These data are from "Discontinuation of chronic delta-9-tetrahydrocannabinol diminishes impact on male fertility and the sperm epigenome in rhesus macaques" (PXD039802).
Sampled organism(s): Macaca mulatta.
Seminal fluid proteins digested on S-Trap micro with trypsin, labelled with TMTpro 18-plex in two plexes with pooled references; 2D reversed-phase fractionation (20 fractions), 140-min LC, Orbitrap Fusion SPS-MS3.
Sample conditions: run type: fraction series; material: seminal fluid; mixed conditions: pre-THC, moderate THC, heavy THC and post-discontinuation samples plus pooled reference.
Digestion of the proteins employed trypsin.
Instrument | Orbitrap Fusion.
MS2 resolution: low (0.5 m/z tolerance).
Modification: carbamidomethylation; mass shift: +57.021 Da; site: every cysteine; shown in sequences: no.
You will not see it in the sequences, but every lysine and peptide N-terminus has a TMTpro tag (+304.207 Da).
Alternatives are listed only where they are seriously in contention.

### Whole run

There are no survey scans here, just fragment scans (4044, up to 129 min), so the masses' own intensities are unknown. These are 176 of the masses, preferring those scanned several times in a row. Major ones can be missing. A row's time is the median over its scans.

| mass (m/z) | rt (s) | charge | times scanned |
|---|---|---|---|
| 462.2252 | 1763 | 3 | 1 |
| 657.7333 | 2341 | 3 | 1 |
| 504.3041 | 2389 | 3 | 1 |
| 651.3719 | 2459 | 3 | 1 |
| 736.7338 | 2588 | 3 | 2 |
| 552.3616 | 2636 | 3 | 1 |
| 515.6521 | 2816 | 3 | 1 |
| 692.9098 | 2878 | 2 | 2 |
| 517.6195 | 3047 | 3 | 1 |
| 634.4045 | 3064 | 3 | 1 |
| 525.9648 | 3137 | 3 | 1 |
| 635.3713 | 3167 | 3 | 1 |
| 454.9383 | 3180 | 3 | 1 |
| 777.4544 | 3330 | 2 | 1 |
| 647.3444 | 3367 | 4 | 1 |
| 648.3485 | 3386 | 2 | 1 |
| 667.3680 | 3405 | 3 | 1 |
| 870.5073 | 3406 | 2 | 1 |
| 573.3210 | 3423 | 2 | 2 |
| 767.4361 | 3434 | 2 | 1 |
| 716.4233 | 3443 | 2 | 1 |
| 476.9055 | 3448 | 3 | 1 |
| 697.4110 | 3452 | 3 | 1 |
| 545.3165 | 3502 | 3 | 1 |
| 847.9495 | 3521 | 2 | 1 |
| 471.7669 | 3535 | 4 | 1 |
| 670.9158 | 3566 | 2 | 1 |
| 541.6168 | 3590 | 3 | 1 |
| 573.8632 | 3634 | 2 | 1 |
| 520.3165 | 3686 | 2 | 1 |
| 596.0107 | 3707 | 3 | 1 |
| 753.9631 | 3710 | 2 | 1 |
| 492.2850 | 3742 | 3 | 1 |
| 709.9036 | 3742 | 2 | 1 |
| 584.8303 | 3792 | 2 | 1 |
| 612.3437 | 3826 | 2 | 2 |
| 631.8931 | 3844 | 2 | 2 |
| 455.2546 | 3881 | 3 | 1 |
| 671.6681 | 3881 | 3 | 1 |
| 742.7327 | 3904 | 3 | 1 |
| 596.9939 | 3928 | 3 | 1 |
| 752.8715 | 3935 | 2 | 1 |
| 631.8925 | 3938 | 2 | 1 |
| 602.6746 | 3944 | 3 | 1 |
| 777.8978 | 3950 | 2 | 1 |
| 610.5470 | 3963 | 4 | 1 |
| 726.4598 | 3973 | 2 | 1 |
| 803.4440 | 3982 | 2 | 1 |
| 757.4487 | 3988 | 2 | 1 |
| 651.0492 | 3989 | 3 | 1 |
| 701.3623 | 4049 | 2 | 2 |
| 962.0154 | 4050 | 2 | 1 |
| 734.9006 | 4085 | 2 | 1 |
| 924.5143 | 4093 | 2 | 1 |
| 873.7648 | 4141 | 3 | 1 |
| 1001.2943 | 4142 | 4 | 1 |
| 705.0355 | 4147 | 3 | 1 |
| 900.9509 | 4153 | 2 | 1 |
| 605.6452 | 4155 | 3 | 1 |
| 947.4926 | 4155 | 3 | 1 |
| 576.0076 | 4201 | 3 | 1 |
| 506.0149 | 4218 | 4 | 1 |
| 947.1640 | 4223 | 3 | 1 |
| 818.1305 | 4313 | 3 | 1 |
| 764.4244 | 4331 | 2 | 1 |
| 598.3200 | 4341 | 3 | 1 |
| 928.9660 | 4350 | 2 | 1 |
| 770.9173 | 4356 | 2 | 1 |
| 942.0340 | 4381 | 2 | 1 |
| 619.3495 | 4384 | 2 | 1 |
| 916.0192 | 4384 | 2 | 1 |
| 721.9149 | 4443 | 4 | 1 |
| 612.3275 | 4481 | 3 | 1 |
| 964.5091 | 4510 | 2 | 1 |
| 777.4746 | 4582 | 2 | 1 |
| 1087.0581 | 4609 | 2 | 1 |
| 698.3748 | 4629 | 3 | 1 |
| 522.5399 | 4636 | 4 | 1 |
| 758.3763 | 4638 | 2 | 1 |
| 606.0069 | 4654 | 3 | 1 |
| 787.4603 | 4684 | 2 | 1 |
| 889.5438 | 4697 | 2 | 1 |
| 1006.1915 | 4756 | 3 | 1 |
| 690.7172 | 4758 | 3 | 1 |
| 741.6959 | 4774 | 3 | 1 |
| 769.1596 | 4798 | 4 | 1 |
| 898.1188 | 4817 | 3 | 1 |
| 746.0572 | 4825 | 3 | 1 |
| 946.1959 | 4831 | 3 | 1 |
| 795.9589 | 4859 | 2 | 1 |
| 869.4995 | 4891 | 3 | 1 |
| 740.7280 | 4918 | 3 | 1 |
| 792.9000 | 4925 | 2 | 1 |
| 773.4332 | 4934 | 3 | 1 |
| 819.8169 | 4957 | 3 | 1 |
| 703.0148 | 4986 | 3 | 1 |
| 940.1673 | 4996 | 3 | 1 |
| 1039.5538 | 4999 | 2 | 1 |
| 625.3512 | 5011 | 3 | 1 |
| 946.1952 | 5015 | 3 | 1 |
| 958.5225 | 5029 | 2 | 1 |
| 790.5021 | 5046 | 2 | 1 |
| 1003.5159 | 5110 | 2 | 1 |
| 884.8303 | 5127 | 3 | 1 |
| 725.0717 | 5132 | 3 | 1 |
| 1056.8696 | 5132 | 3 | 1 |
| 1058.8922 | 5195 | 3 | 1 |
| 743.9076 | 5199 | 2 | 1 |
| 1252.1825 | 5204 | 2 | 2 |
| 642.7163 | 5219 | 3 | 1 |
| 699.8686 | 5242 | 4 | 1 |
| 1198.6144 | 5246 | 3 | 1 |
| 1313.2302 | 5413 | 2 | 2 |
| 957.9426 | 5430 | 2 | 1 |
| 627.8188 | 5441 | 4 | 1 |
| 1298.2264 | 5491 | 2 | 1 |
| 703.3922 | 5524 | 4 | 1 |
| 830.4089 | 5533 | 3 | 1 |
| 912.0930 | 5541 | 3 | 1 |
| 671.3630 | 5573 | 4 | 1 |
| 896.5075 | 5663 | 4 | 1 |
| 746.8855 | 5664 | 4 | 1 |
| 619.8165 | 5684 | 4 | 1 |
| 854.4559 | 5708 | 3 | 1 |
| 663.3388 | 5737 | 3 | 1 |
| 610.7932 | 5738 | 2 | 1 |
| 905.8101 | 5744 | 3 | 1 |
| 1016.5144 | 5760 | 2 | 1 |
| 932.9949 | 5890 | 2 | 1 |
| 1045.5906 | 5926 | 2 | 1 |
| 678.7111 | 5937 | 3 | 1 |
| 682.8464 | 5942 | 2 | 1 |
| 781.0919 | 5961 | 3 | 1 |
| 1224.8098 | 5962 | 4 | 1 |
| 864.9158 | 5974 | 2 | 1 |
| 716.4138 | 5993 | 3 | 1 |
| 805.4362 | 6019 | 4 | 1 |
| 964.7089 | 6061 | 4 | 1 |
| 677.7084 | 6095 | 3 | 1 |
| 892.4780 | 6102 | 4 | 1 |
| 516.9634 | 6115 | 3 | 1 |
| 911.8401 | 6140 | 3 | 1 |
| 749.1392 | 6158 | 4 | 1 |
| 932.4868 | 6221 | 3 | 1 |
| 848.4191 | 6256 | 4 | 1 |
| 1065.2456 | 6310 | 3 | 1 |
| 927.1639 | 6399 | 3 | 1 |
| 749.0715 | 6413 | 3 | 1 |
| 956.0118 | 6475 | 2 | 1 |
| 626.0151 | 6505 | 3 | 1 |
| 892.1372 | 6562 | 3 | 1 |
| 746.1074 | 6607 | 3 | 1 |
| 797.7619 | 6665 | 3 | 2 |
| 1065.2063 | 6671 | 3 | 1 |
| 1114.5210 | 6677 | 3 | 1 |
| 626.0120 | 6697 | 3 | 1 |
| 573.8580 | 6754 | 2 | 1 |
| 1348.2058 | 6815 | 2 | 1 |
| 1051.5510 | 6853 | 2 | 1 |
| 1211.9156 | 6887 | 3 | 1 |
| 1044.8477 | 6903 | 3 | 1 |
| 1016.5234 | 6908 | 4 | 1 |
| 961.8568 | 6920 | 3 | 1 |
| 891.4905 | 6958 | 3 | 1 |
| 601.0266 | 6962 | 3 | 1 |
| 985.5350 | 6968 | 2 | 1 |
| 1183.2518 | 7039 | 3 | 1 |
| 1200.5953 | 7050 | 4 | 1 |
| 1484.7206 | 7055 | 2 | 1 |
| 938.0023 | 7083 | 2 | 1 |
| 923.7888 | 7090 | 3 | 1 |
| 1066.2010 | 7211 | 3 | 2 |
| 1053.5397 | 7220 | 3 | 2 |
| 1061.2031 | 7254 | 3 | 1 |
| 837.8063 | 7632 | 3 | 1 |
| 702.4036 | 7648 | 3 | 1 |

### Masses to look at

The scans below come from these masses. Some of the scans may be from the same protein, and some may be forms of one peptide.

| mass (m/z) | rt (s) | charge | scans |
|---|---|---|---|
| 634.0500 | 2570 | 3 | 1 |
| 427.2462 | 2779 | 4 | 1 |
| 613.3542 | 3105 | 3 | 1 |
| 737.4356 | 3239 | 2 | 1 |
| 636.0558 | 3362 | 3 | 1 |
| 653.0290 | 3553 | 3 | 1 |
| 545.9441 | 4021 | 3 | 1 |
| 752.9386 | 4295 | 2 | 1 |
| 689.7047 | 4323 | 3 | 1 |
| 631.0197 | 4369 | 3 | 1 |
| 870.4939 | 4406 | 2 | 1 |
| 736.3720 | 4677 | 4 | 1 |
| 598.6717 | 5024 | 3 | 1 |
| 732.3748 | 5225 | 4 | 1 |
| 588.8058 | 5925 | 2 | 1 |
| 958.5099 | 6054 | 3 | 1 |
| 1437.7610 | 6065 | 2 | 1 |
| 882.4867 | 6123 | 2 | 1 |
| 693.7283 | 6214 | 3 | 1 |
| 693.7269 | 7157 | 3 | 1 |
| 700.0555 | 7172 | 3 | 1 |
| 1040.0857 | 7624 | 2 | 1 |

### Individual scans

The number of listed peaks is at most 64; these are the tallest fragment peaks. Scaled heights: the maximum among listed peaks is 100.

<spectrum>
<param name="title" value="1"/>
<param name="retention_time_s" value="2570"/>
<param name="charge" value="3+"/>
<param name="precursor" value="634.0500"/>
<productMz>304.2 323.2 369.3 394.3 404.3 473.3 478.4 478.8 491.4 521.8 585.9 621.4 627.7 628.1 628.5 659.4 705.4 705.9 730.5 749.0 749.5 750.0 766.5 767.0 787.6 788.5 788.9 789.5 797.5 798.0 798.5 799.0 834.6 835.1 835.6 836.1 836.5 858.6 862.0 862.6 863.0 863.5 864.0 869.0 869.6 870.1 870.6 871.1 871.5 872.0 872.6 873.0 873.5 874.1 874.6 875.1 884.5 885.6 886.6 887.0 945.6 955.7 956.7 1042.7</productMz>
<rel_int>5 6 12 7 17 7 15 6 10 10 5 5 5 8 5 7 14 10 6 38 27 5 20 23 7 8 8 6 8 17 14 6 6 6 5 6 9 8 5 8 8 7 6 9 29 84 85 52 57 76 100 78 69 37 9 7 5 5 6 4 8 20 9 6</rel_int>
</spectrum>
Explained peaks:
369.3  y3+ +PPR
955.7  y6+ +PGK
478.4  y6++
585.9  y9++ +GAS
621.4  y10++ +A
705.4  y12++ +PA
749.0  y13++ +S
404.3  b1+ +V
491.4  b2+ +S
659.4  b4+ +PA
730.5  b5+ +A
787.6  b6+ +G
945.6  b8+ +AS
766.5  b11++ +PGK
521.8  b9++ or y7++
858.6  y5+ or b7+
628.1  parent-H2O+++
956.7  y6+ M+1
Best match: VSPAAGASPGKPPR
Match confidence: 99%
Next best: none found
From: Cystatin-C (CST3, O19092)

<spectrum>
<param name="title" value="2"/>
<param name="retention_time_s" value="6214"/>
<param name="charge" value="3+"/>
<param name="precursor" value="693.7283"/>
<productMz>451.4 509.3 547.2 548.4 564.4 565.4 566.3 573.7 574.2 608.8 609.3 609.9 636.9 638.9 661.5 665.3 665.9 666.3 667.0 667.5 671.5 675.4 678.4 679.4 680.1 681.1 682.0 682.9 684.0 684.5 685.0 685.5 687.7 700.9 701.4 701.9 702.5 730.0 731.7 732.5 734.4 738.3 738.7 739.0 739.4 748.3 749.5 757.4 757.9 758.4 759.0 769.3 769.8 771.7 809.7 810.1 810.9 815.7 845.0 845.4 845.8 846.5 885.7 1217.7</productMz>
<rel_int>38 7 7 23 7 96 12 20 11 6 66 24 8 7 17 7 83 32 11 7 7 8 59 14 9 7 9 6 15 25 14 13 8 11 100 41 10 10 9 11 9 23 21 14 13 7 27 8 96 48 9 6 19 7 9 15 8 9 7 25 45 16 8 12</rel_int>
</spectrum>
Explained peaks:
451.4  y1+ +K
565.4  y2+ +N
678.4  y3+ +L
749.5  y4+ +A
509.3  b6++
573.7  b7++ +E
1217.7  b8+ +A
609.3  b8++
665.9  b9++ +I
701.4  b10++ +A
757.9  b11++ +L
661.5  y3-NH3+
732.5  y4-NH3+
548.4  a3+ or y2-NH3+
566.3  y2+ M+1
679.4  y3+ M+1
Best match: GTIYDYEAIALNK
Match confidence: 99%
Next best: none found
From: Glutathione peroxidase (GPX5, F6Q074)

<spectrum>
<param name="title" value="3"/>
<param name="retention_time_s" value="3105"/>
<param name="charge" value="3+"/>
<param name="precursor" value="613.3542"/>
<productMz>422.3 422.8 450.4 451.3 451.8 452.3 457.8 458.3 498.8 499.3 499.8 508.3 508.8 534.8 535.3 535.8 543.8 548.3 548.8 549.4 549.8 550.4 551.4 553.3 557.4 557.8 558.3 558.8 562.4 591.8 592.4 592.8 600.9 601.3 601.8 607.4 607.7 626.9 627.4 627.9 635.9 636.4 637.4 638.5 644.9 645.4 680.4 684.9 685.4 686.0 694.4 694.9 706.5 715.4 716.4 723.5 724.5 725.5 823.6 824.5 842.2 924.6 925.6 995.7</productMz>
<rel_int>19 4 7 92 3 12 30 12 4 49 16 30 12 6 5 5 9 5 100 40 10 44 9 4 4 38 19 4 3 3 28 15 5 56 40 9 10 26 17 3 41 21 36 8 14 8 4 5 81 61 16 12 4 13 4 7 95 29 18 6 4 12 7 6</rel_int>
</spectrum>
Explained peaks:
451.3  y1+ +K
550.4  y2+ +V
637.4  y3+ +S
724.5  y4+ +S
823.6  y5+ +V
924.6  y6+ +T
995.7  y7+ +A
562.4  y8++ +Q
715.4  b3+ +WSH
422.3  b4++ +Q
457.8  b5++ +A
508.3  b6++ +T
557.8  b7++ +V
601.3  b8++ +S
644.9  b9++ +S
694.4  b10++ +V
706.5  y4-H2O+
499.3  b6-H2O++
548.8  b7-H2O++
592.4  b8-H2O++
635.9  b9-H2O++
685.4  b10-H2O++
607.7  parent-H2O+++
551.4  y2+ M+1
638.5  y3+ M+1
716.4  b3+ M+1
725.5  y4+ M+1
824.5  y5+ M+1
925.6  y6+ M+1
Best match: WSHQATVSSVK
Match confidence: 99%
Next best: none found
From: Glutathione peroxidase (GPX5, F6Q074)

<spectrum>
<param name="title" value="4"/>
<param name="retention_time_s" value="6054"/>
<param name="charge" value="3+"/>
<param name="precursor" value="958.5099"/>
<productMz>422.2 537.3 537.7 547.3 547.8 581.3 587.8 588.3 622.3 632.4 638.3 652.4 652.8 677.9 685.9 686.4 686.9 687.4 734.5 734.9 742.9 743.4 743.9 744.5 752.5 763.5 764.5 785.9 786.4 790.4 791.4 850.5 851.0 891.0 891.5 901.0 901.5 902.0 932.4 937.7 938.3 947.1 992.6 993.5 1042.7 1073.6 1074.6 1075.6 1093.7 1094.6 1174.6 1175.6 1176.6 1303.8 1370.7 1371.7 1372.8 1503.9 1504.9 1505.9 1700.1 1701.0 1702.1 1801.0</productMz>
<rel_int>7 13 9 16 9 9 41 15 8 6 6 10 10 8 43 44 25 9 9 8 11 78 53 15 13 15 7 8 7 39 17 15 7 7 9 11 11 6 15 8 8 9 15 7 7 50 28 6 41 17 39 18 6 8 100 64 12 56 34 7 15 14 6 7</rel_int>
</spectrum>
Explained peaks:
422.2  y3+ +SCR
622.3  y5+ +SI
790.4  y7+ +PA
1073.6  y10+ +PGE
537.3  y10++
1174.6  y11+ +T
587.8  y11++
1370.7  y13+ +PV
685.9  y13++
785.9  y15++ +SL
891.0  y17++ +PL
632.4  b3+ +DIV
763.5  b4+ +M
992.6  b6+ +TQ
1093.7  b7+ +T
547.3  b7++
1303.8  b9+ +PL
652.4  b9++
1503.9  b11+ +SL
752.5  b11++
1700.1  b13+ +PV
850.5  b13++
1801.0  b14+ +T
901.0  b14++
1042.7  b17++ +PGE
764.5  b4+ M+1
791.4  y7+ M+1
993.5  b6+ M+1
1074.6  y10+ M+1
1094.6  b7+ M+1
1175.6  y11+ M+1
1371.7  y13+ M+1
1504.9  b11+ M+1
1701.0  b13+ M+1
Best match: DIVMTQTPLSLPVTPGEPASISCR
Match confidence: 90%
Next best: none found
From: Ig-like domain-containing protein (A0A5F8ABM3)

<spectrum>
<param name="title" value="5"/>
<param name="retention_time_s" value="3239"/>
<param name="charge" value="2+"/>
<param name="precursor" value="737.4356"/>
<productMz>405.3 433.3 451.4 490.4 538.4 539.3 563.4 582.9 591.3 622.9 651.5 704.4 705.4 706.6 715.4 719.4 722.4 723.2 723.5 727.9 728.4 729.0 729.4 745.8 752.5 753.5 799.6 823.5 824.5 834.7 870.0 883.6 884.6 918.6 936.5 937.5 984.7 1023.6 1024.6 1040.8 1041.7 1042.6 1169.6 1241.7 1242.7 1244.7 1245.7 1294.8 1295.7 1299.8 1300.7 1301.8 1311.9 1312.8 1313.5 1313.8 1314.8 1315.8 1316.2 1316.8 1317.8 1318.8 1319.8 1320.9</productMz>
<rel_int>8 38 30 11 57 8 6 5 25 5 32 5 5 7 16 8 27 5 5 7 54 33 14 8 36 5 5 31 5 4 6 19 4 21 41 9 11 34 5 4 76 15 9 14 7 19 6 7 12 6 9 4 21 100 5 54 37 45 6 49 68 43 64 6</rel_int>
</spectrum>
Explained peaks:
451.4  y1+ +K
538.4  y2+ +S
651.5  y3+ +L
752.5  y4+ +T
883.6  y5+ +M
984.7  y6+ +T
1041.7  y7+ +G
433.3  b1+ +Q
490.4  b2+ +G
591.3  b3+ +T
722.4  b4+ +M
823.5  b5+ +T
936.5  b6+ +L
1023.6  b7+ +S
704.4  b4-H2O+
705.4  b4-NH3+
918.6  b6-H2O+
405.3  a1+
563.4  a3+
728.4  parent-H2O++
539.3  y2+ M+1
753.5  y4+ M+1
824.5  b5+ M+1
884.6  y5+ M+1
937.5  b6+ M+1
1042.6  y7+ M+1
Best match: QGTMTLSK
Match confidence: 99%
Next best: none found
From: Cystatin-C (CST3, O19092)

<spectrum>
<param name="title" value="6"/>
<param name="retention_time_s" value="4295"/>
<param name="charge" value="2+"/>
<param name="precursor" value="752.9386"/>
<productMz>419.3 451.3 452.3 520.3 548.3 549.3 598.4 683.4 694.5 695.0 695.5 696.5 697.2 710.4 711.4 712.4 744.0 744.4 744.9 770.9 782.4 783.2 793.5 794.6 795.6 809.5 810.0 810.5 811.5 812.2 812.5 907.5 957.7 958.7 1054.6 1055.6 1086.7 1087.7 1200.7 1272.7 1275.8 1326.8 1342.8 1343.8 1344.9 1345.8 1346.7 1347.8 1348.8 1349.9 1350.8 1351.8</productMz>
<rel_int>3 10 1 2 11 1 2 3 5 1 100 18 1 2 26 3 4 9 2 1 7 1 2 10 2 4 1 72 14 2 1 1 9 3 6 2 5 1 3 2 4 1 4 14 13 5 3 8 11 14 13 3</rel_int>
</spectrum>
Explained peaks:
451.3  y1+ +K
598.4  y2+ +F
695.5  y3+ +P
794.6  y4+ +V
957.7  y5+ +Y
1086.7  y6+ +E
419.3  b1+ +N
548.3  b2+ +E
711.4  b3+ +Y
810.5  b4+ +V
907.5  b5+ +P
1054.6  b6+ +F
694.5  b3-NH3+
793.5  b4-NH3+
520.3  a2+
683.4  a3+
782.4  a4+
744.0  parent-H2O++
452.3  y1+ M+1
549.3  b2+ M+1
696.5  y3+ M+1
712.4  b3+ M+1
795.6  y4+ M+1
811.5  b4+ M+1
958.7  y5+ M+1
1055.6  b6+ M+1
1087.7  y6+ M+1
Best match: NEYVPFK
Match confidence: 99%
Next best: none found
From: Glutathione peroxidase (GPX5, F6Q074)

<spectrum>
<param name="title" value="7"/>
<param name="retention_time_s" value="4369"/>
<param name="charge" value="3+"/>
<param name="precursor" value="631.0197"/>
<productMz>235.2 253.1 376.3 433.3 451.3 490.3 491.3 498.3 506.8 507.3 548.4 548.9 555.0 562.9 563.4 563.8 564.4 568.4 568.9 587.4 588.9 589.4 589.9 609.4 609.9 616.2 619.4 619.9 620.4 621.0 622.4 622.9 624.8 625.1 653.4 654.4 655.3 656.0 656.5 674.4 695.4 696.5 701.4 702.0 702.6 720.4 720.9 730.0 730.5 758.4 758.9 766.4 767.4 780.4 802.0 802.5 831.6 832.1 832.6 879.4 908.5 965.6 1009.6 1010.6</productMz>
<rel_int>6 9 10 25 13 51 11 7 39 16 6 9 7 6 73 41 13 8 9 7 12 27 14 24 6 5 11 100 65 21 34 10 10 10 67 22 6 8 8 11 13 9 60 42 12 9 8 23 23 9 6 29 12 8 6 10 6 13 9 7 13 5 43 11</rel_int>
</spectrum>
Explained peaks:
376.3  y3+ +SNR
433.3  y4+ +G
490.3  y5+ +G
653.4  y6+ +Y
766.4  y7+ +I
879.4  y8+ +L
609.4  y11++ +PQL
587.4  b3+ +PGQ
674.4  b4+ +S
506.8  b7++ +PQL
563.4  b8++ +L
619.9  b9++ +I
701.4  b10++ +Y
730.0  b11++ +G
758.4  b12++ +G
802.0  b13++ +S
656.5  b4-H2O+
720.9  b11-H2O++
625.1  parent-H2O+++
491.3  y5+ M+1
654.4  y6+ M+1
767.4  y7+ M+1
Best match: PGQSPQLLIYGGSNR
Match confidence: 99%
Next best: none found
From: Ig-like domain-containing protein (A0A5F8ABM3)

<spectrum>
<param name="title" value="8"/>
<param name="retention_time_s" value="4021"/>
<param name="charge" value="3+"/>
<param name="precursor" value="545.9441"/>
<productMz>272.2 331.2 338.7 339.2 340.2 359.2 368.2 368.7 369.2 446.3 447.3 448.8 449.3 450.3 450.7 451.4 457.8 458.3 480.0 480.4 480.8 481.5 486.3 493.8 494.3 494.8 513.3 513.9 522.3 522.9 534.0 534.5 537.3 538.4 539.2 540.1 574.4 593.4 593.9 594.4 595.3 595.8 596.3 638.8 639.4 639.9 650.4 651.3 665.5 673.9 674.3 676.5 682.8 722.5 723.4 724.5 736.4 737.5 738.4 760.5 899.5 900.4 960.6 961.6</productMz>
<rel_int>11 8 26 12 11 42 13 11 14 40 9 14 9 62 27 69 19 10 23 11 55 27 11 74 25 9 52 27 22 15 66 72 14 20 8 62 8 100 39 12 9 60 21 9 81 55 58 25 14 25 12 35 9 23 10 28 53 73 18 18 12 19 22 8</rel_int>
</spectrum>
Explained peaks:
272.2  y2+ +PR
359.2  y3+ +S
446.3  y4+ +S
593.4  y5+ +F
650.4  y6+ +G
737.5  y7+ +S
369.2  y7++
900.4  y8+ +Y
450.7  y8++
486.3  y9++ +A
665.5  b3+ +LSC
736.4  b4+ +A
899.5  b5+ +Y
493.8  b6++ +S
522.3  b7++ +G
595.8  b8++ +F
639.4  b9++ +S
682.8  b10++ +S
513.3  b7-H2O++
540.1  parent-H2O+++
447.3  y4+ M+1
651.3  y6+ M+1
738.4  y7+ M+1
Best match: LSCAYSGFSSPR
Match confidence: 99%
Next best: none found
From: Junctional adhesion molecule A (EGK_01518, G7ME82)

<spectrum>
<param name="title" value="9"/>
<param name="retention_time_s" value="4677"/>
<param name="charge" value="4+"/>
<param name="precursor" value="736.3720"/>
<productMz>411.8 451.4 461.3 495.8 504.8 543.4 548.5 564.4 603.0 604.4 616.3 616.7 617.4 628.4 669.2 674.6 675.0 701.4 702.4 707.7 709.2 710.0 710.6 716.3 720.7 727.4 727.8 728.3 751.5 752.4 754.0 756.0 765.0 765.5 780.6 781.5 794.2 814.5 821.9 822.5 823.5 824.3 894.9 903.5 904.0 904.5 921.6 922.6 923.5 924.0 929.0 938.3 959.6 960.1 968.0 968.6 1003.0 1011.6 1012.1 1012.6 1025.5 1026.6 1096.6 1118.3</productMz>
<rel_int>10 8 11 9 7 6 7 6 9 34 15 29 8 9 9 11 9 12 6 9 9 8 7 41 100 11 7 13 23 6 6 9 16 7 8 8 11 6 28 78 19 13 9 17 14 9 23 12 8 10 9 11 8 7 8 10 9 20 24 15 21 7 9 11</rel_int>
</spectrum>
Explained peaks:
709.2  y5+
824.3  y6+ +D
938.3  y7+ +N
1025.5  y8+ +S
765.0  y10++ +KA
821.9  y11++ +N
968.0  y13++ +EY
1011.6  y14++ +S
604.4  b3+ +ALD
751.5  b4+ +F
822.5  b5+ +A
921.6  b6+ +V
924.0  b11++
903.5  y12++ or b6-H2O+
1096.6  y9+ or y16++
752.4  b4+ M+1
823.5  b5+ M+1
922.6  b6+ M+1
1026.6  y8+ M+1
Best match: ALDFAVSEYNKASNDM[Oxidation]YHSR
Match confidence: 99%
Next best: none found
From: Cystatin-C (CST3, O19092)

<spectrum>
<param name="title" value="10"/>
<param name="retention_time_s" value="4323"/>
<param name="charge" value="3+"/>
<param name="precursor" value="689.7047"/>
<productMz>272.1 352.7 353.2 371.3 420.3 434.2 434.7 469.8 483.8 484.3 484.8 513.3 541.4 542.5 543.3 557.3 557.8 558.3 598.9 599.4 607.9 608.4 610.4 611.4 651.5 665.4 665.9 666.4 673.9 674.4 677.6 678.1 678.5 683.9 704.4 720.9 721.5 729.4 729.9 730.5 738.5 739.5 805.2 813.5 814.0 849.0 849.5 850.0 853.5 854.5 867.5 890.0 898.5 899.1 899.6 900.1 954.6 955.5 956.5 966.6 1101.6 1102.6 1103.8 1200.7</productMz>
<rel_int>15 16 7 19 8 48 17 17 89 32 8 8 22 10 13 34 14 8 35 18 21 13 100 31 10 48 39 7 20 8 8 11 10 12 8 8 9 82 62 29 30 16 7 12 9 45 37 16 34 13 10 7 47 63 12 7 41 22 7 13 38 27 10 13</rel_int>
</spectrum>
Explained peaks:
272.1  y2+ +PR
371.3  y3+ +V
513.3  y5+ +AA
610.4  y6+ +P
738.5  y7+ +Q
853.5  y8+ +D
954.6  y9+ +T
1101.6  y10+ +F
1200.7  y11+ +V
541.4  b2+ +VH
704.4  b3+ +Y
352.7  b3++
867.5  b4+ +Y
434.2  b4++
966.6  b5+ +V
483.8  b5++
557.3  b6++ +F
607.9  b7++ +T
665.4  b8++ +D
729.4  b9++ +Q
813.5  b11++ +PA
849.0  b12++ +A
898.5  b13++ +V
721.5  y7-NH3+
598.9  b7-H2O++
683.9  parent-H2O+++
542.5  b2+ M+1
611.4  y6+ M+1
739.5  y7+ M+1
854.5  y8+ M+1
955.5  y9+ M+1
1102.6  y10+ M+1
Best match: VHYYVFTDQPAAVPR
Match confidence: 99%
Next best: none found
From: ABO, alpha 1-3-N-acetylgalactosaminyltransferase and alpha 1-3-galactosyltransferase (ABO, F6WUM3)

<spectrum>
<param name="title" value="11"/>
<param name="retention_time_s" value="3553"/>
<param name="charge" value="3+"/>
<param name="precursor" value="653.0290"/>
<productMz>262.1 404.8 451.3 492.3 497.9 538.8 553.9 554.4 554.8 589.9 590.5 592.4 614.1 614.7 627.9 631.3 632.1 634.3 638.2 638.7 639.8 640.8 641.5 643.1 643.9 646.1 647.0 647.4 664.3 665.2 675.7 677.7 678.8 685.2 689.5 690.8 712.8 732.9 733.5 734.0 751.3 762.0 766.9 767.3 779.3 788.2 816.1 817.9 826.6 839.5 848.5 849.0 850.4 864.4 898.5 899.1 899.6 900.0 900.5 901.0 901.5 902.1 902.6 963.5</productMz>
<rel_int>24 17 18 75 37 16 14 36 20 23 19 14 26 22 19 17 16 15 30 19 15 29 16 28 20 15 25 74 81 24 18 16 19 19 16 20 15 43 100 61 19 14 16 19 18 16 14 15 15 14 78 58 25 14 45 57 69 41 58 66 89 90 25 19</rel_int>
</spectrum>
Explained peaks:
262.1  y2+ +SR
492.3  y4+ +TE
664.3  y6+ +GD
779.3  y7+ +D
850.4  y8+ +A
963.5  y9+ +L
404.8  b2++ +KA
497.9  b3++ +W
554.4  b4++ +L
589.9  b5++ +A
733.5  b8++ +DGD
848.5  b10++ +TE
665.2  y6+ M+1
Best match: KAWLADGDTESR
Match confidence: 99%
Next best: none found
From: Ribonuclease T2 (RNASET2, F7ASF6)

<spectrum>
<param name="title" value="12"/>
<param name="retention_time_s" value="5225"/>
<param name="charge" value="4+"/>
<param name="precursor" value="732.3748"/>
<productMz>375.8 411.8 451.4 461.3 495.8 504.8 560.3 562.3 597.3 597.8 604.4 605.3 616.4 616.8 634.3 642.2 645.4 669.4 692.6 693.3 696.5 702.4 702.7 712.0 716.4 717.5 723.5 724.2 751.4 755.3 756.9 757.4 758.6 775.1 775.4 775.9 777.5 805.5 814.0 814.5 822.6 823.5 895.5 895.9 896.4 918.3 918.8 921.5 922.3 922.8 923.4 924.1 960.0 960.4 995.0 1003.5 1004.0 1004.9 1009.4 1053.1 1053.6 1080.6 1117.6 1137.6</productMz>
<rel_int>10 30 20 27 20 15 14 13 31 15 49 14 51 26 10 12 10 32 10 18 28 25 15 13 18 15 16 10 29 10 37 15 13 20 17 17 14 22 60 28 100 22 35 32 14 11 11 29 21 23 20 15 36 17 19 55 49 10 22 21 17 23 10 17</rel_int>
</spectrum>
Compared with scan 9, this peptide measures about 15.99 Da lighter. Shared peaks include scan 9's b3+, b4+, b5+, b6+ and b11++. Shifted by that mass, divided by the ion's charge: that scan's y5+ to 693.3, y8+ to 1009.4, y10++ to 756.9, y11++ to 814.0, y13++ to 960.0.
Explained peaks:
562.3  y4+
693.3  y5+ +M
1009.4  y8+ +SND
1080.6  y9+ +A
756.9  y10++ +K
814.0  y11++ +N
895.5  y12++ +Y
597.3  y12+++
960.0  y13++ +E
1003.5  y14++ +S
669.4  y14+++
1053.1  y15++ +V
604.4  b3+ +ALD
751.4  b4+ +F
822.6  b5+ +A
411.8  b5++
921.5  b6+ +V
1137.6  b8+ +SE
924.1  b11++ +YNK
1117.6  b15++
461.3  a2+ or b6++
605.3  b3+ M+1
823.5  b5+ M+1
Best match: ALDFAVSEYNKASNDMYHSR
Match confidence: 99%
Next best: none found
From: Cystatin-C (CST3, O19092)

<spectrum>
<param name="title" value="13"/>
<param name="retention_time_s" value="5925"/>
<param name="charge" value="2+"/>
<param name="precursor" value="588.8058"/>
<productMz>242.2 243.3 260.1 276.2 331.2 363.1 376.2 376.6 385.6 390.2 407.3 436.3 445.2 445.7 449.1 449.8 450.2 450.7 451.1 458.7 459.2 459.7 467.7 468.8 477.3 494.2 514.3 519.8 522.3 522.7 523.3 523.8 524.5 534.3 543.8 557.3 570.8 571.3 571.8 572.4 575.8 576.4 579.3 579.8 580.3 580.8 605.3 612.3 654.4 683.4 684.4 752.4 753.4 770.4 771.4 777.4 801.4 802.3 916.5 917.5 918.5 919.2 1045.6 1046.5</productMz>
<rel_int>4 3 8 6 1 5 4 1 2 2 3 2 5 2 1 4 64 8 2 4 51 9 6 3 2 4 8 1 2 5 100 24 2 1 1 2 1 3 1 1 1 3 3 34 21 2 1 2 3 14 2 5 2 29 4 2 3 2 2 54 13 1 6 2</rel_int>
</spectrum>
Explained peaks:
260.1  y2+ +QI
407.3  y3+ +F
494.2  y4+ +S
654.4  y5+ +C
801.4  y6+ +F
376.2  b1+ +A
523.3  b2+ +F
683.4  b3+ +C
770.4  b4+ +S
917.5  b5+ +F
1045.6  b6+ +Q
242.2  y2-H2O+
390.2  y3-NH3+
752.4  b4-H2O+
579.8  parent-H2O++
684.4  b3+ M+1
753.4  b4-H2O+ M+1
771.4  b4+ M+1
802.3  y6+ M+1
918.5  b5+ M+1
1046.5  b6+ M+1
Best match: AFCSFQI
Match confidence: 99%
Next best: none found
From: Cystatin-C (CST3, O19092)

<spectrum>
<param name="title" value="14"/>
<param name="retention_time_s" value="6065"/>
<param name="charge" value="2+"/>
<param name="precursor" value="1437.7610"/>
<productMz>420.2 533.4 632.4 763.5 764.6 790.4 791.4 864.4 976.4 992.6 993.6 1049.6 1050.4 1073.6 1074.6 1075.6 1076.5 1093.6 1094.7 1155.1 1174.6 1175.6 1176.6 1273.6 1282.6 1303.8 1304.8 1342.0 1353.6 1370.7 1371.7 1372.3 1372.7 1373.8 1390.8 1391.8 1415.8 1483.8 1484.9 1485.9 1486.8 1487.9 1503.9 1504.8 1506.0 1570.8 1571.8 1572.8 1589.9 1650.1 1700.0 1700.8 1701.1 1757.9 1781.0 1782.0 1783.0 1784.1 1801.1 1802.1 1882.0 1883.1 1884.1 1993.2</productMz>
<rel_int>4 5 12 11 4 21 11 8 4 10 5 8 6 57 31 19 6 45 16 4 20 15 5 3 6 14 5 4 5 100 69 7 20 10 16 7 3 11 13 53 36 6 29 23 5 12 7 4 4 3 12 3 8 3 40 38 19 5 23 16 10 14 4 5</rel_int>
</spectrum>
Explained peaks:
790.4  y7+
976.4  y9+ +GE
1073.6  y10+ +P
1174.6  y11+ +T
1273.6  y12+ +V
1370.7  y13+ +P
1483.8  y14+ +L
1570.8  y15+ +S
1781.0  y17+ +PL
1882.0  y18+ +T
420.2  b1+ +D
533.4  b2+ +I
632.4  b3+ +V
763.5  b4+ +M
864.4  b5+ +T
992.6  b6+ +Q
1093.6  b7+ +T
1303.8  b9+ +PL
1390.8  b10+ +S
1503.9  b11+ +L
1700.0  b13+ +PV
1801.1  b14+ +T
1485.9  b11-H2O+
764.6  b4+ M+1
791.4  y7+ M+1
993.6  b6+ M+1
1074.6  y10+ M+1
1094.7  b7+ M+1
1175.6  y11+ M+1
1304.8  b9+ M+1
1371.7  y13+ M+1
1391.8  b10+ M+1
1486.8  b11-H2O+ M+1
1504.8  b11+ M+1
1571.8  y15+ M+1
1782.0  y17+ M+1
1802.1  b14+ M+1
1883.1  y18+ M+1
Best match: DIVMTQTPLSLPVTPGEPASISCR isolated at M+1
Match confidence: 99%
Next best: none found
From: Ig-like domain-containing protein (A0A5F8ABM3)

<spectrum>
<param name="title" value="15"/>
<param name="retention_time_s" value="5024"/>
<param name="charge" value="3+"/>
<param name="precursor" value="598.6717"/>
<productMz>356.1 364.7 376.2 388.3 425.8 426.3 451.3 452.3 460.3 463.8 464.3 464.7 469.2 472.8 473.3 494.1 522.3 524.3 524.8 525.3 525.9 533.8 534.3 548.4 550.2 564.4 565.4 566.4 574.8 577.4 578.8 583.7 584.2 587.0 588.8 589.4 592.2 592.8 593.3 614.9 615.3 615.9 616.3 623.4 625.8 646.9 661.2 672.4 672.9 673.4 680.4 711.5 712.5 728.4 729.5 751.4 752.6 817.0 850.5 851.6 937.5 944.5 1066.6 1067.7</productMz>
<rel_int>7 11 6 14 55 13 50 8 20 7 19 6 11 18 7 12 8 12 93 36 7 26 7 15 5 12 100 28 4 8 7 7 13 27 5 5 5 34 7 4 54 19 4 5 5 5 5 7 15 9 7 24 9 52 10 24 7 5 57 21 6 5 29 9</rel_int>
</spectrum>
Explained peaks:
451.3  y1+ +K
565.4  y2+ +N
728.4  y3+ +Y
364.7  y3++
944.5  y5+ +SE
472.8  y5++
522.3  y6++ +V
680.4  b3+ +LDF
751.4  b4+ +A
850.5  b5+ +V
425.8  b5++
937.5  b6+ +S
469.2  b6++
1066.6  b7+ +E
533.8  b7++
615.3  b8++ +Y
672.4  b9++ +N
548.4  y2-NH3+
711.5  y3-NH3+
460.3  b6-H2O++
524.8  b7-H2O++
592.8  parent-H2O+++
452.3  y1+ M+1
566.4  y2+ M+1
712.5  y3-NH3+ M+1
729.5  y3+ M+1
752.6  b4+ M+1
851.6  b5+ M+1
1067.7  b7+ M+1
Best match: LDFAVSEYNK
Match confidence: 99%
Next best: none found
From: Cystatin-C (CST3, O19092)

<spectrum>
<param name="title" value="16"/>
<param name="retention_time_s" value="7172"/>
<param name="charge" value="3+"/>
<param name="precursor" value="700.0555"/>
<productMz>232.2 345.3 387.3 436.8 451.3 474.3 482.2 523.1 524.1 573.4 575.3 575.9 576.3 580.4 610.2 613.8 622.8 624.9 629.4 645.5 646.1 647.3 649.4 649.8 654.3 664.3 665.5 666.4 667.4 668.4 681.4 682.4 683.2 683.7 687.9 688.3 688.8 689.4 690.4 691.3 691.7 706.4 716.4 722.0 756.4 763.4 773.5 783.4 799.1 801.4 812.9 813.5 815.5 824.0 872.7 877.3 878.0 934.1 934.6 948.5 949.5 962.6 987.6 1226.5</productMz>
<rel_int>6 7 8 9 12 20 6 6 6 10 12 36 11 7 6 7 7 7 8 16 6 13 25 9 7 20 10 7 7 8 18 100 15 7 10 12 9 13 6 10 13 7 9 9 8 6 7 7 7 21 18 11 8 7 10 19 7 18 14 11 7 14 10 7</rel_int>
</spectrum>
Explained peaks:
232.2  y2+ +GR
345.3  y3+ +L
474.3  y4+ +E
573.4  y5+ +V
688.3  y6+ +D
801.4  y7+ +L
948.5  y8+ +F
1226.5  y10+ +N[Deamidated]Y
613.8  y10++
691.7  y12++ +GV
645.5  b3+ +QIV
716.4  b4+ +A
773.5  b5+ +G
872.7  b6+ +V
436.8  b6++
987.6  b7+ +N[Deamidated]
575.9  b8++ +Y
649.4  b9++ +F
763.4  b11++ +LD
812.9  b12++ +V
877.3  b13++ +E
934.1  b14++ +L
962.6  b15++ +G
783.4  y7-H2O+
654.3  y11-H2O++
756.4  b5-NH3+
949.5  y8+ M+1
Best match: QIVAGVN[Deamidated]YFLDVELGR
Match confidence: 98%
Next best: none found
From: Cystatin-C (CST3, O19092)

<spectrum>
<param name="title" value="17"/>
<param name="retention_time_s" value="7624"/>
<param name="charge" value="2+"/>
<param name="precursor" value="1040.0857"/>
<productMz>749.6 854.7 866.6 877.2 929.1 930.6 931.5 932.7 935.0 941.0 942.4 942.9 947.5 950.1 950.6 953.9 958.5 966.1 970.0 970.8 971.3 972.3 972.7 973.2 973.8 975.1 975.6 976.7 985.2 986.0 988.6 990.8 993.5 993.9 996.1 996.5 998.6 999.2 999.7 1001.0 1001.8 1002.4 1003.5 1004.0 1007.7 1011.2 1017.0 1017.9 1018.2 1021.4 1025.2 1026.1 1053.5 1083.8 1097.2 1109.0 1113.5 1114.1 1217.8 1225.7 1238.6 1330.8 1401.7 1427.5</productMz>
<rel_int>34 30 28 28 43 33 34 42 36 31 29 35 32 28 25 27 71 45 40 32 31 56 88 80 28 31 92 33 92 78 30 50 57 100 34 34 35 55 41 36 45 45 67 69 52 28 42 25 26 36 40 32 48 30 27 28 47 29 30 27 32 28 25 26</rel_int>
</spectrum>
Explained peaks:
749.6  y4+
1225.7  y8+
1217.8  b8+
1330.8  b9+ +I
1401.7  b10+ +A
Best match: GTIYDYEAIALNK
Match confidence: 90%
Next best: none found
From: Glutathione peroxidase (GPX5, F6Q074)

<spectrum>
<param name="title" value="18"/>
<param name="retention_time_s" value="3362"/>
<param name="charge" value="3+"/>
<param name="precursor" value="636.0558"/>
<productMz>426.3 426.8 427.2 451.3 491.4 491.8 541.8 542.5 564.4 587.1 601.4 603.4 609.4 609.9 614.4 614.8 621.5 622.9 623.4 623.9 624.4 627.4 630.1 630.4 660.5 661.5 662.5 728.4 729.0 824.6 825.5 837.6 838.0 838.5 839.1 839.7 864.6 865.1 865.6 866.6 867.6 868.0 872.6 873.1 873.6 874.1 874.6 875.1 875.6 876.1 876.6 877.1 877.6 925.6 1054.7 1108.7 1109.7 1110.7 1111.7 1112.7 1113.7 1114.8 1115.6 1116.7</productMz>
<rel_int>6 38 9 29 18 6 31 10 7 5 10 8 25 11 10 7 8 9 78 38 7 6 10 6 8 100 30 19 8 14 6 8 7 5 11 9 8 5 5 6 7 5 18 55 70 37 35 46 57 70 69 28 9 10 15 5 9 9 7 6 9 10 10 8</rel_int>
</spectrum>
Explained peaks:
451.3  y1+ +K
564.4  y2+ +I
661.5  y3+ +P
925.6  y5+ +TY
1054.7  y6+ +E
426.8  b2++ +KD
491.4  b3++ +E
541.8  b4++ +T
623.4  b5++ +Y
728.4  b7++ +PI
614.4  b5-H2O++
824.6  y4+ or a2+
662.5  y3+ M+1
Best match: KDETYPIK
Match confidence: 99%
Next best: none found
From: Polypeptide N-acetylgalactosaminyltransferase (GALNT6, F7FDF4)

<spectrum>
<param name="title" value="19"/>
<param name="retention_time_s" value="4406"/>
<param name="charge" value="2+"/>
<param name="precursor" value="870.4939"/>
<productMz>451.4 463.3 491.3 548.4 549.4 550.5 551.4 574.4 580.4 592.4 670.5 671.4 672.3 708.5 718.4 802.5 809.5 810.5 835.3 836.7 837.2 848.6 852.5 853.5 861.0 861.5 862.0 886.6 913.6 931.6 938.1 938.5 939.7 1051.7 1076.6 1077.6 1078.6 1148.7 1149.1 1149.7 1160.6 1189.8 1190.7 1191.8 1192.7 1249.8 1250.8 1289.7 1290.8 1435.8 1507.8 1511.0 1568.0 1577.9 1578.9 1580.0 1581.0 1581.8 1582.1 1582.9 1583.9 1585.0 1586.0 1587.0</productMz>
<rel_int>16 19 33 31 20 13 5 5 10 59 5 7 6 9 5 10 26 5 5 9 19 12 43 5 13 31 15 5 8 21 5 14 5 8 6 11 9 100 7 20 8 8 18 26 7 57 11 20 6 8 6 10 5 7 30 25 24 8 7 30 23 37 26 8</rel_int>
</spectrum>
Explained peaks:
451.4  y1+ +K
580.4  y2+ +E
708.5  y3+ +Q
809.5  y4+ +T
938.5  y5+ +E
1051.7  y6+ +L
1148.7  y7+ +P
1249.8  y8+ +T
491.3  b1+ +W
592.4  b2+ +T
802.5  b4+ +PL
931.6  b5+ +E
1160.6  b7+ +TQ
1289.7  b8+ +E
574.4  b2-H2O+
671.4  b3-H2O+
913.6  b5-H2O+
463.3  a1+
861.5  parent-H2O++
810.5  y4+ M+1
939.7  y5+ M+1
1250.8  y8+ M+1
1290.8  b8+ M+1
Best match: WTPLETQEK
Match confidence: 99%
Next best: none found
From: Polypeptide N-acetylgalactosaminyltransferase (GALNT6, F7FDF4)

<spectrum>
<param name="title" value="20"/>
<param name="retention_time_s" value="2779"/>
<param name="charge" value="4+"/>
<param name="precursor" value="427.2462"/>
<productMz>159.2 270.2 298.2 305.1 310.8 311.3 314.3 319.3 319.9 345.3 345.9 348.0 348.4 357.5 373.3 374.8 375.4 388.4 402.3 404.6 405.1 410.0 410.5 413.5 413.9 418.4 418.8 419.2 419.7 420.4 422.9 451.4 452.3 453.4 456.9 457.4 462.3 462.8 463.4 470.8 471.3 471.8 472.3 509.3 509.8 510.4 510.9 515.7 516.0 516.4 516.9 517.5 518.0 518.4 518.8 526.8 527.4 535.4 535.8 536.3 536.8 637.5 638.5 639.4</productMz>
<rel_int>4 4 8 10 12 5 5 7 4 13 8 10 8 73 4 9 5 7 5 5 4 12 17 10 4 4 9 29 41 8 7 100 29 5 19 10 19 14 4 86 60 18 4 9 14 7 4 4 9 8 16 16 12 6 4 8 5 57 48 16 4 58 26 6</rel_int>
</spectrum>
Explained peaks:
451.4  y1+ +K
637.5  y2+ +W
509.3  y5++ +NHE
418.4  b1+ +L
345.3  b3++ +RD
402.3  b4++ +N
470.8  b5++ +H
535.4  b6++ +E
357.5  b6+++
159.2  imm W
638.5  y2+ M+1
Best match: LRDNHEWK
Match confidence: 95%
Next best: none found
From: Ribonuclease T2 (RNASET2, F7ASF6)

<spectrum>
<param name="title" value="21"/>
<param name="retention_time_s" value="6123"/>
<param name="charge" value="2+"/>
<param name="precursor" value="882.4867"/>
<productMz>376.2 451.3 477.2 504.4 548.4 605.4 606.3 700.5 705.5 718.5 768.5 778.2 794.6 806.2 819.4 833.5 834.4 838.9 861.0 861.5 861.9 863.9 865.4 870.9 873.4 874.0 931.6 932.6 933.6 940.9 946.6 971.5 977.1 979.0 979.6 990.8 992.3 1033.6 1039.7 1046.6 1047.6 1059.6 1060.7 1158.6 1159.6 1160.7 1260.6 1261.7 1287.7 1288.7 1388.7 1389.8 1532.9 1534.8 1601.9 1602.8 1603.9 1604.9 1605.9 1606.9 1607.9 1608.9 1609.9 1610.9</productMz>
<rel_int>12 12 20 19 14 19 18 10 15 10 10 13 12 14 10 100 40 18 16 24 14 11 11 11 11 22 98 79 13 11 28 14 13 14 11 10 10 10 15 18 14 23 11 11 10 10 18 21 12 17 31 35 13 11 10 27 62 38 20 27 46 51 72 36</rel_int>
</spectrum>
Explained peaks:
477.2  y4+
705.5  y6+ +VE
931.6  y8+ +LL
1046.6  y9+ +D
1159.6  y10+ +L
1260.6  y11+ +T
1388.7  y13+ +GA
376.2  b1+ +A
504.4  b3+ +GA
605.4  b4+ +T
718.5  b5+ +L
833.5  b6+ +D
946.6  b7+ +L
1059.6  b8+ +L
1158.6  b9+ +V
1287.7  b10+ +E
1532.9  b12+ +NM
700.5  b5-H2O+
873.4  parent-H2O++
834.4  b6+ M+1
1047.6  y9+ M+1
1060.7  b8+ M+1
Best match: AGATLDLLVENMGR
Match confidence: 99%
Next best: none found
From: Beta-galactosidase (GLB1, A0A1D5RDB4)

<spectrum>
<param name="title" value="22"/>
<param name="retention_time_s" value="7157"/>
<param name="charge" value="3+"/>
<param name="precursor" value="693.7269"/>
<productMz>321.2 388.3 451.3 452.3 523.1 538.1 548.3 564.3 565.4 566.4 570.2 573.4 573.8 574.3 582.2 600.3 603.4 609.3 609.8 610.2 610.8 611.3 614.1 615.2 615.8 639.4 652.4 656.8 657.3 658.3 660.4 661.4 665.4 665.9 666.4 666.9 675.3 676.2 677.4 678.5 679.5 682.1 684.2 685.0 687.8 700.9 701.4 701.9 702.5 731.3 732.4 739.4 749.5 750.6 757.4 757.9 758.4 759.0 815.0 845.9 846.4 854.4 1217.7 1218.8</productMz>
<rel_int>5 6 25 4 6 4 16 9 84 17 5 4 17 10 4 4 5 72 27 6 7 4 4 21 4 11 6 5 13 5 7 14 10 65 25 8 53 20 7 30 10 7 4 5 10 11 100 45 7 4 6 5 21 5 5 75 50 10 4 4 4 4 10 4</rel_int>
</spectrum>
The same precursor as scan 2, but 16 min later. Shared peaks include that scan's b8++, b9++, b10++, b11++, y1+, y2+, y3+ and y4+.
Explained peaks:
451.3  y1+ +K
565.4  y2+ +N
678.5  y3+ +L
749.5  y4+ +A
739.4  b4+
854.4  b5+ +D
573.8  b7++ +YE
1217.7  b8+ +A
609.3  b8++
665.9  b9++ +I
701.4  b10++ +A
757.9  b11++ +L
815.0  b12++ +N
660.4  y3-H2O+
661.4  y3-NH3+
600.3  b8-H2O++
656.8  b9-H2O++
548.3  y2-NH3+ or a3+
687.8  parent-H2O+++
452.3  y1+ M+1
566.4  y2+ M+1
679.5  y3+ M+1
750.6  y4+ M+1
1218.8  b8+ M+1
Best match: GTIYDYEAIALNK
Match confidence: 99%
Next best: none found
From: Glutathione peroxidase (GPX5, F6Q074)

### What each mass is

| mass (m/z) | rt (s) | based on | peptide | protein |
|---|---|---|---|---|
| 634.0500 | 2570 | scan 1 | VSPAAGASPGKPPR | CST3 |
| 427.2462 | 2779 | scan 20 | LRDNHEWK | RNASET2 |
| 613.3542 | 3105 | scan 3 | WSHQATVSSVK | GPX5 |
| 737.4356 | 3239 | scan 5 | QGTMTLSK | CST3 |
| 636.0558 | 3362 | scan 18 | KDETYPIK | GALNT6 |
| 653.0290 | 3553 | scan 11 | KAWLADGDTESR | RNASET2 |
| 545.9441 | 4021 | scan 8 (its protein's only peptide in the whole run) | LSCAYSGFSSPR | Junctional adhesion molecule A (G7ME82) (rests on one peptide) |
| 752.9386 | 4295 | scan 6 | NEYVPFK | GPX5 |
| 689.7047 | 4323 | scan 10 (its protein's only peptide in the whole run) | VHYYVFTDQPAAVPR | ABO (rests on one peptide) |
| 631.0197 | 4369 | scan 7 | PGQSPQLLIYGGSNR | Ig-like domain-containing protein (A0A5F8ABM3) |
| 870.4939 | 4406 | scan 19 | WTPLETQEK | GALNT6 |
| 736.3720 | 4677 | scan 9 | ALDFAVSEYNKASNDM[Oxidation]YHSR | CST3 |
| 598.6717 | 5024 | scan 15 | LDFAVSEYNK | CST3 |
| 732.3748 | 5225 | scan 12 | ALDFAVSEYNKASNDMYHSR | CST3 |
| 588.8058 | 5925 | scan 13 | AFCSFQI | CST3 |
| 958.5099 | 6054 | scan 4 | DIVMTQTPLSLPVTPGEPASISCR | Ig-like domain-containing protein (A0A5F8ABM3) |
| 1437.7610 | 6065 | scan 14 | DIVMTQTPLSLPVTPGEPASISCR isolated at M+1 | Ig-like domain-containing protein (A0A5F8ABM3) |
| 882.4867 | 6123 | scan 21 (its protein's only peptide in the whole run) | AGATLDLLVENMGR | GLB1 (rests on one peptide) |
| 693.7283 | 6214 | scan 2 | GTIYDYEAIALNK | GPX5 |
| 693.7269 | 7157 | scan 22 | GTIYDYEAIALNK | GPX5 |
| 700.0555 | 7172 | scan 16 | QIVAGVN[Deamidated]YFLDVELGR | CST3 |
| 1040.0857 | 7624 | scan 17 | GTIYDYEAIALNK | GPX5 |

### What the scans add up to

- Scans 1, 5, 9, 12, 13, 15 and 16: 6 peptides of Cystatin-C (CST3, O19092). These scans cover residues 21-34, 52-71, 81-96, 121-127 and 133-140 of its 146 residues.
- Scans 2, 3, 6, 17 and 22: 3 peptides of Glutathione peroxidase (GPX5, F6Q074). These scans cover residues 38-57 and 198-208 of its 221 residues.
- Scans 4, 7 and 14: 2 peptides of Ig-like domain-containing protein (A0A5F8ABM3). These scans cover residues 1-24 and 45-59 of its 129 residues.
- Scans 11 and 20: 2 peptides of Ribonuclease T2 (RNASET2, F7ASF6). These scans cover residues 28-35 and 225-236 of its 256 residues.
- Scans 18 and 19: 2 peptides of Polypeptide N-acetylgalactosaminyltransferase (GALNT6, F7FDF4). These scans cover residues 125-133 and 343-350 of its 622 residues.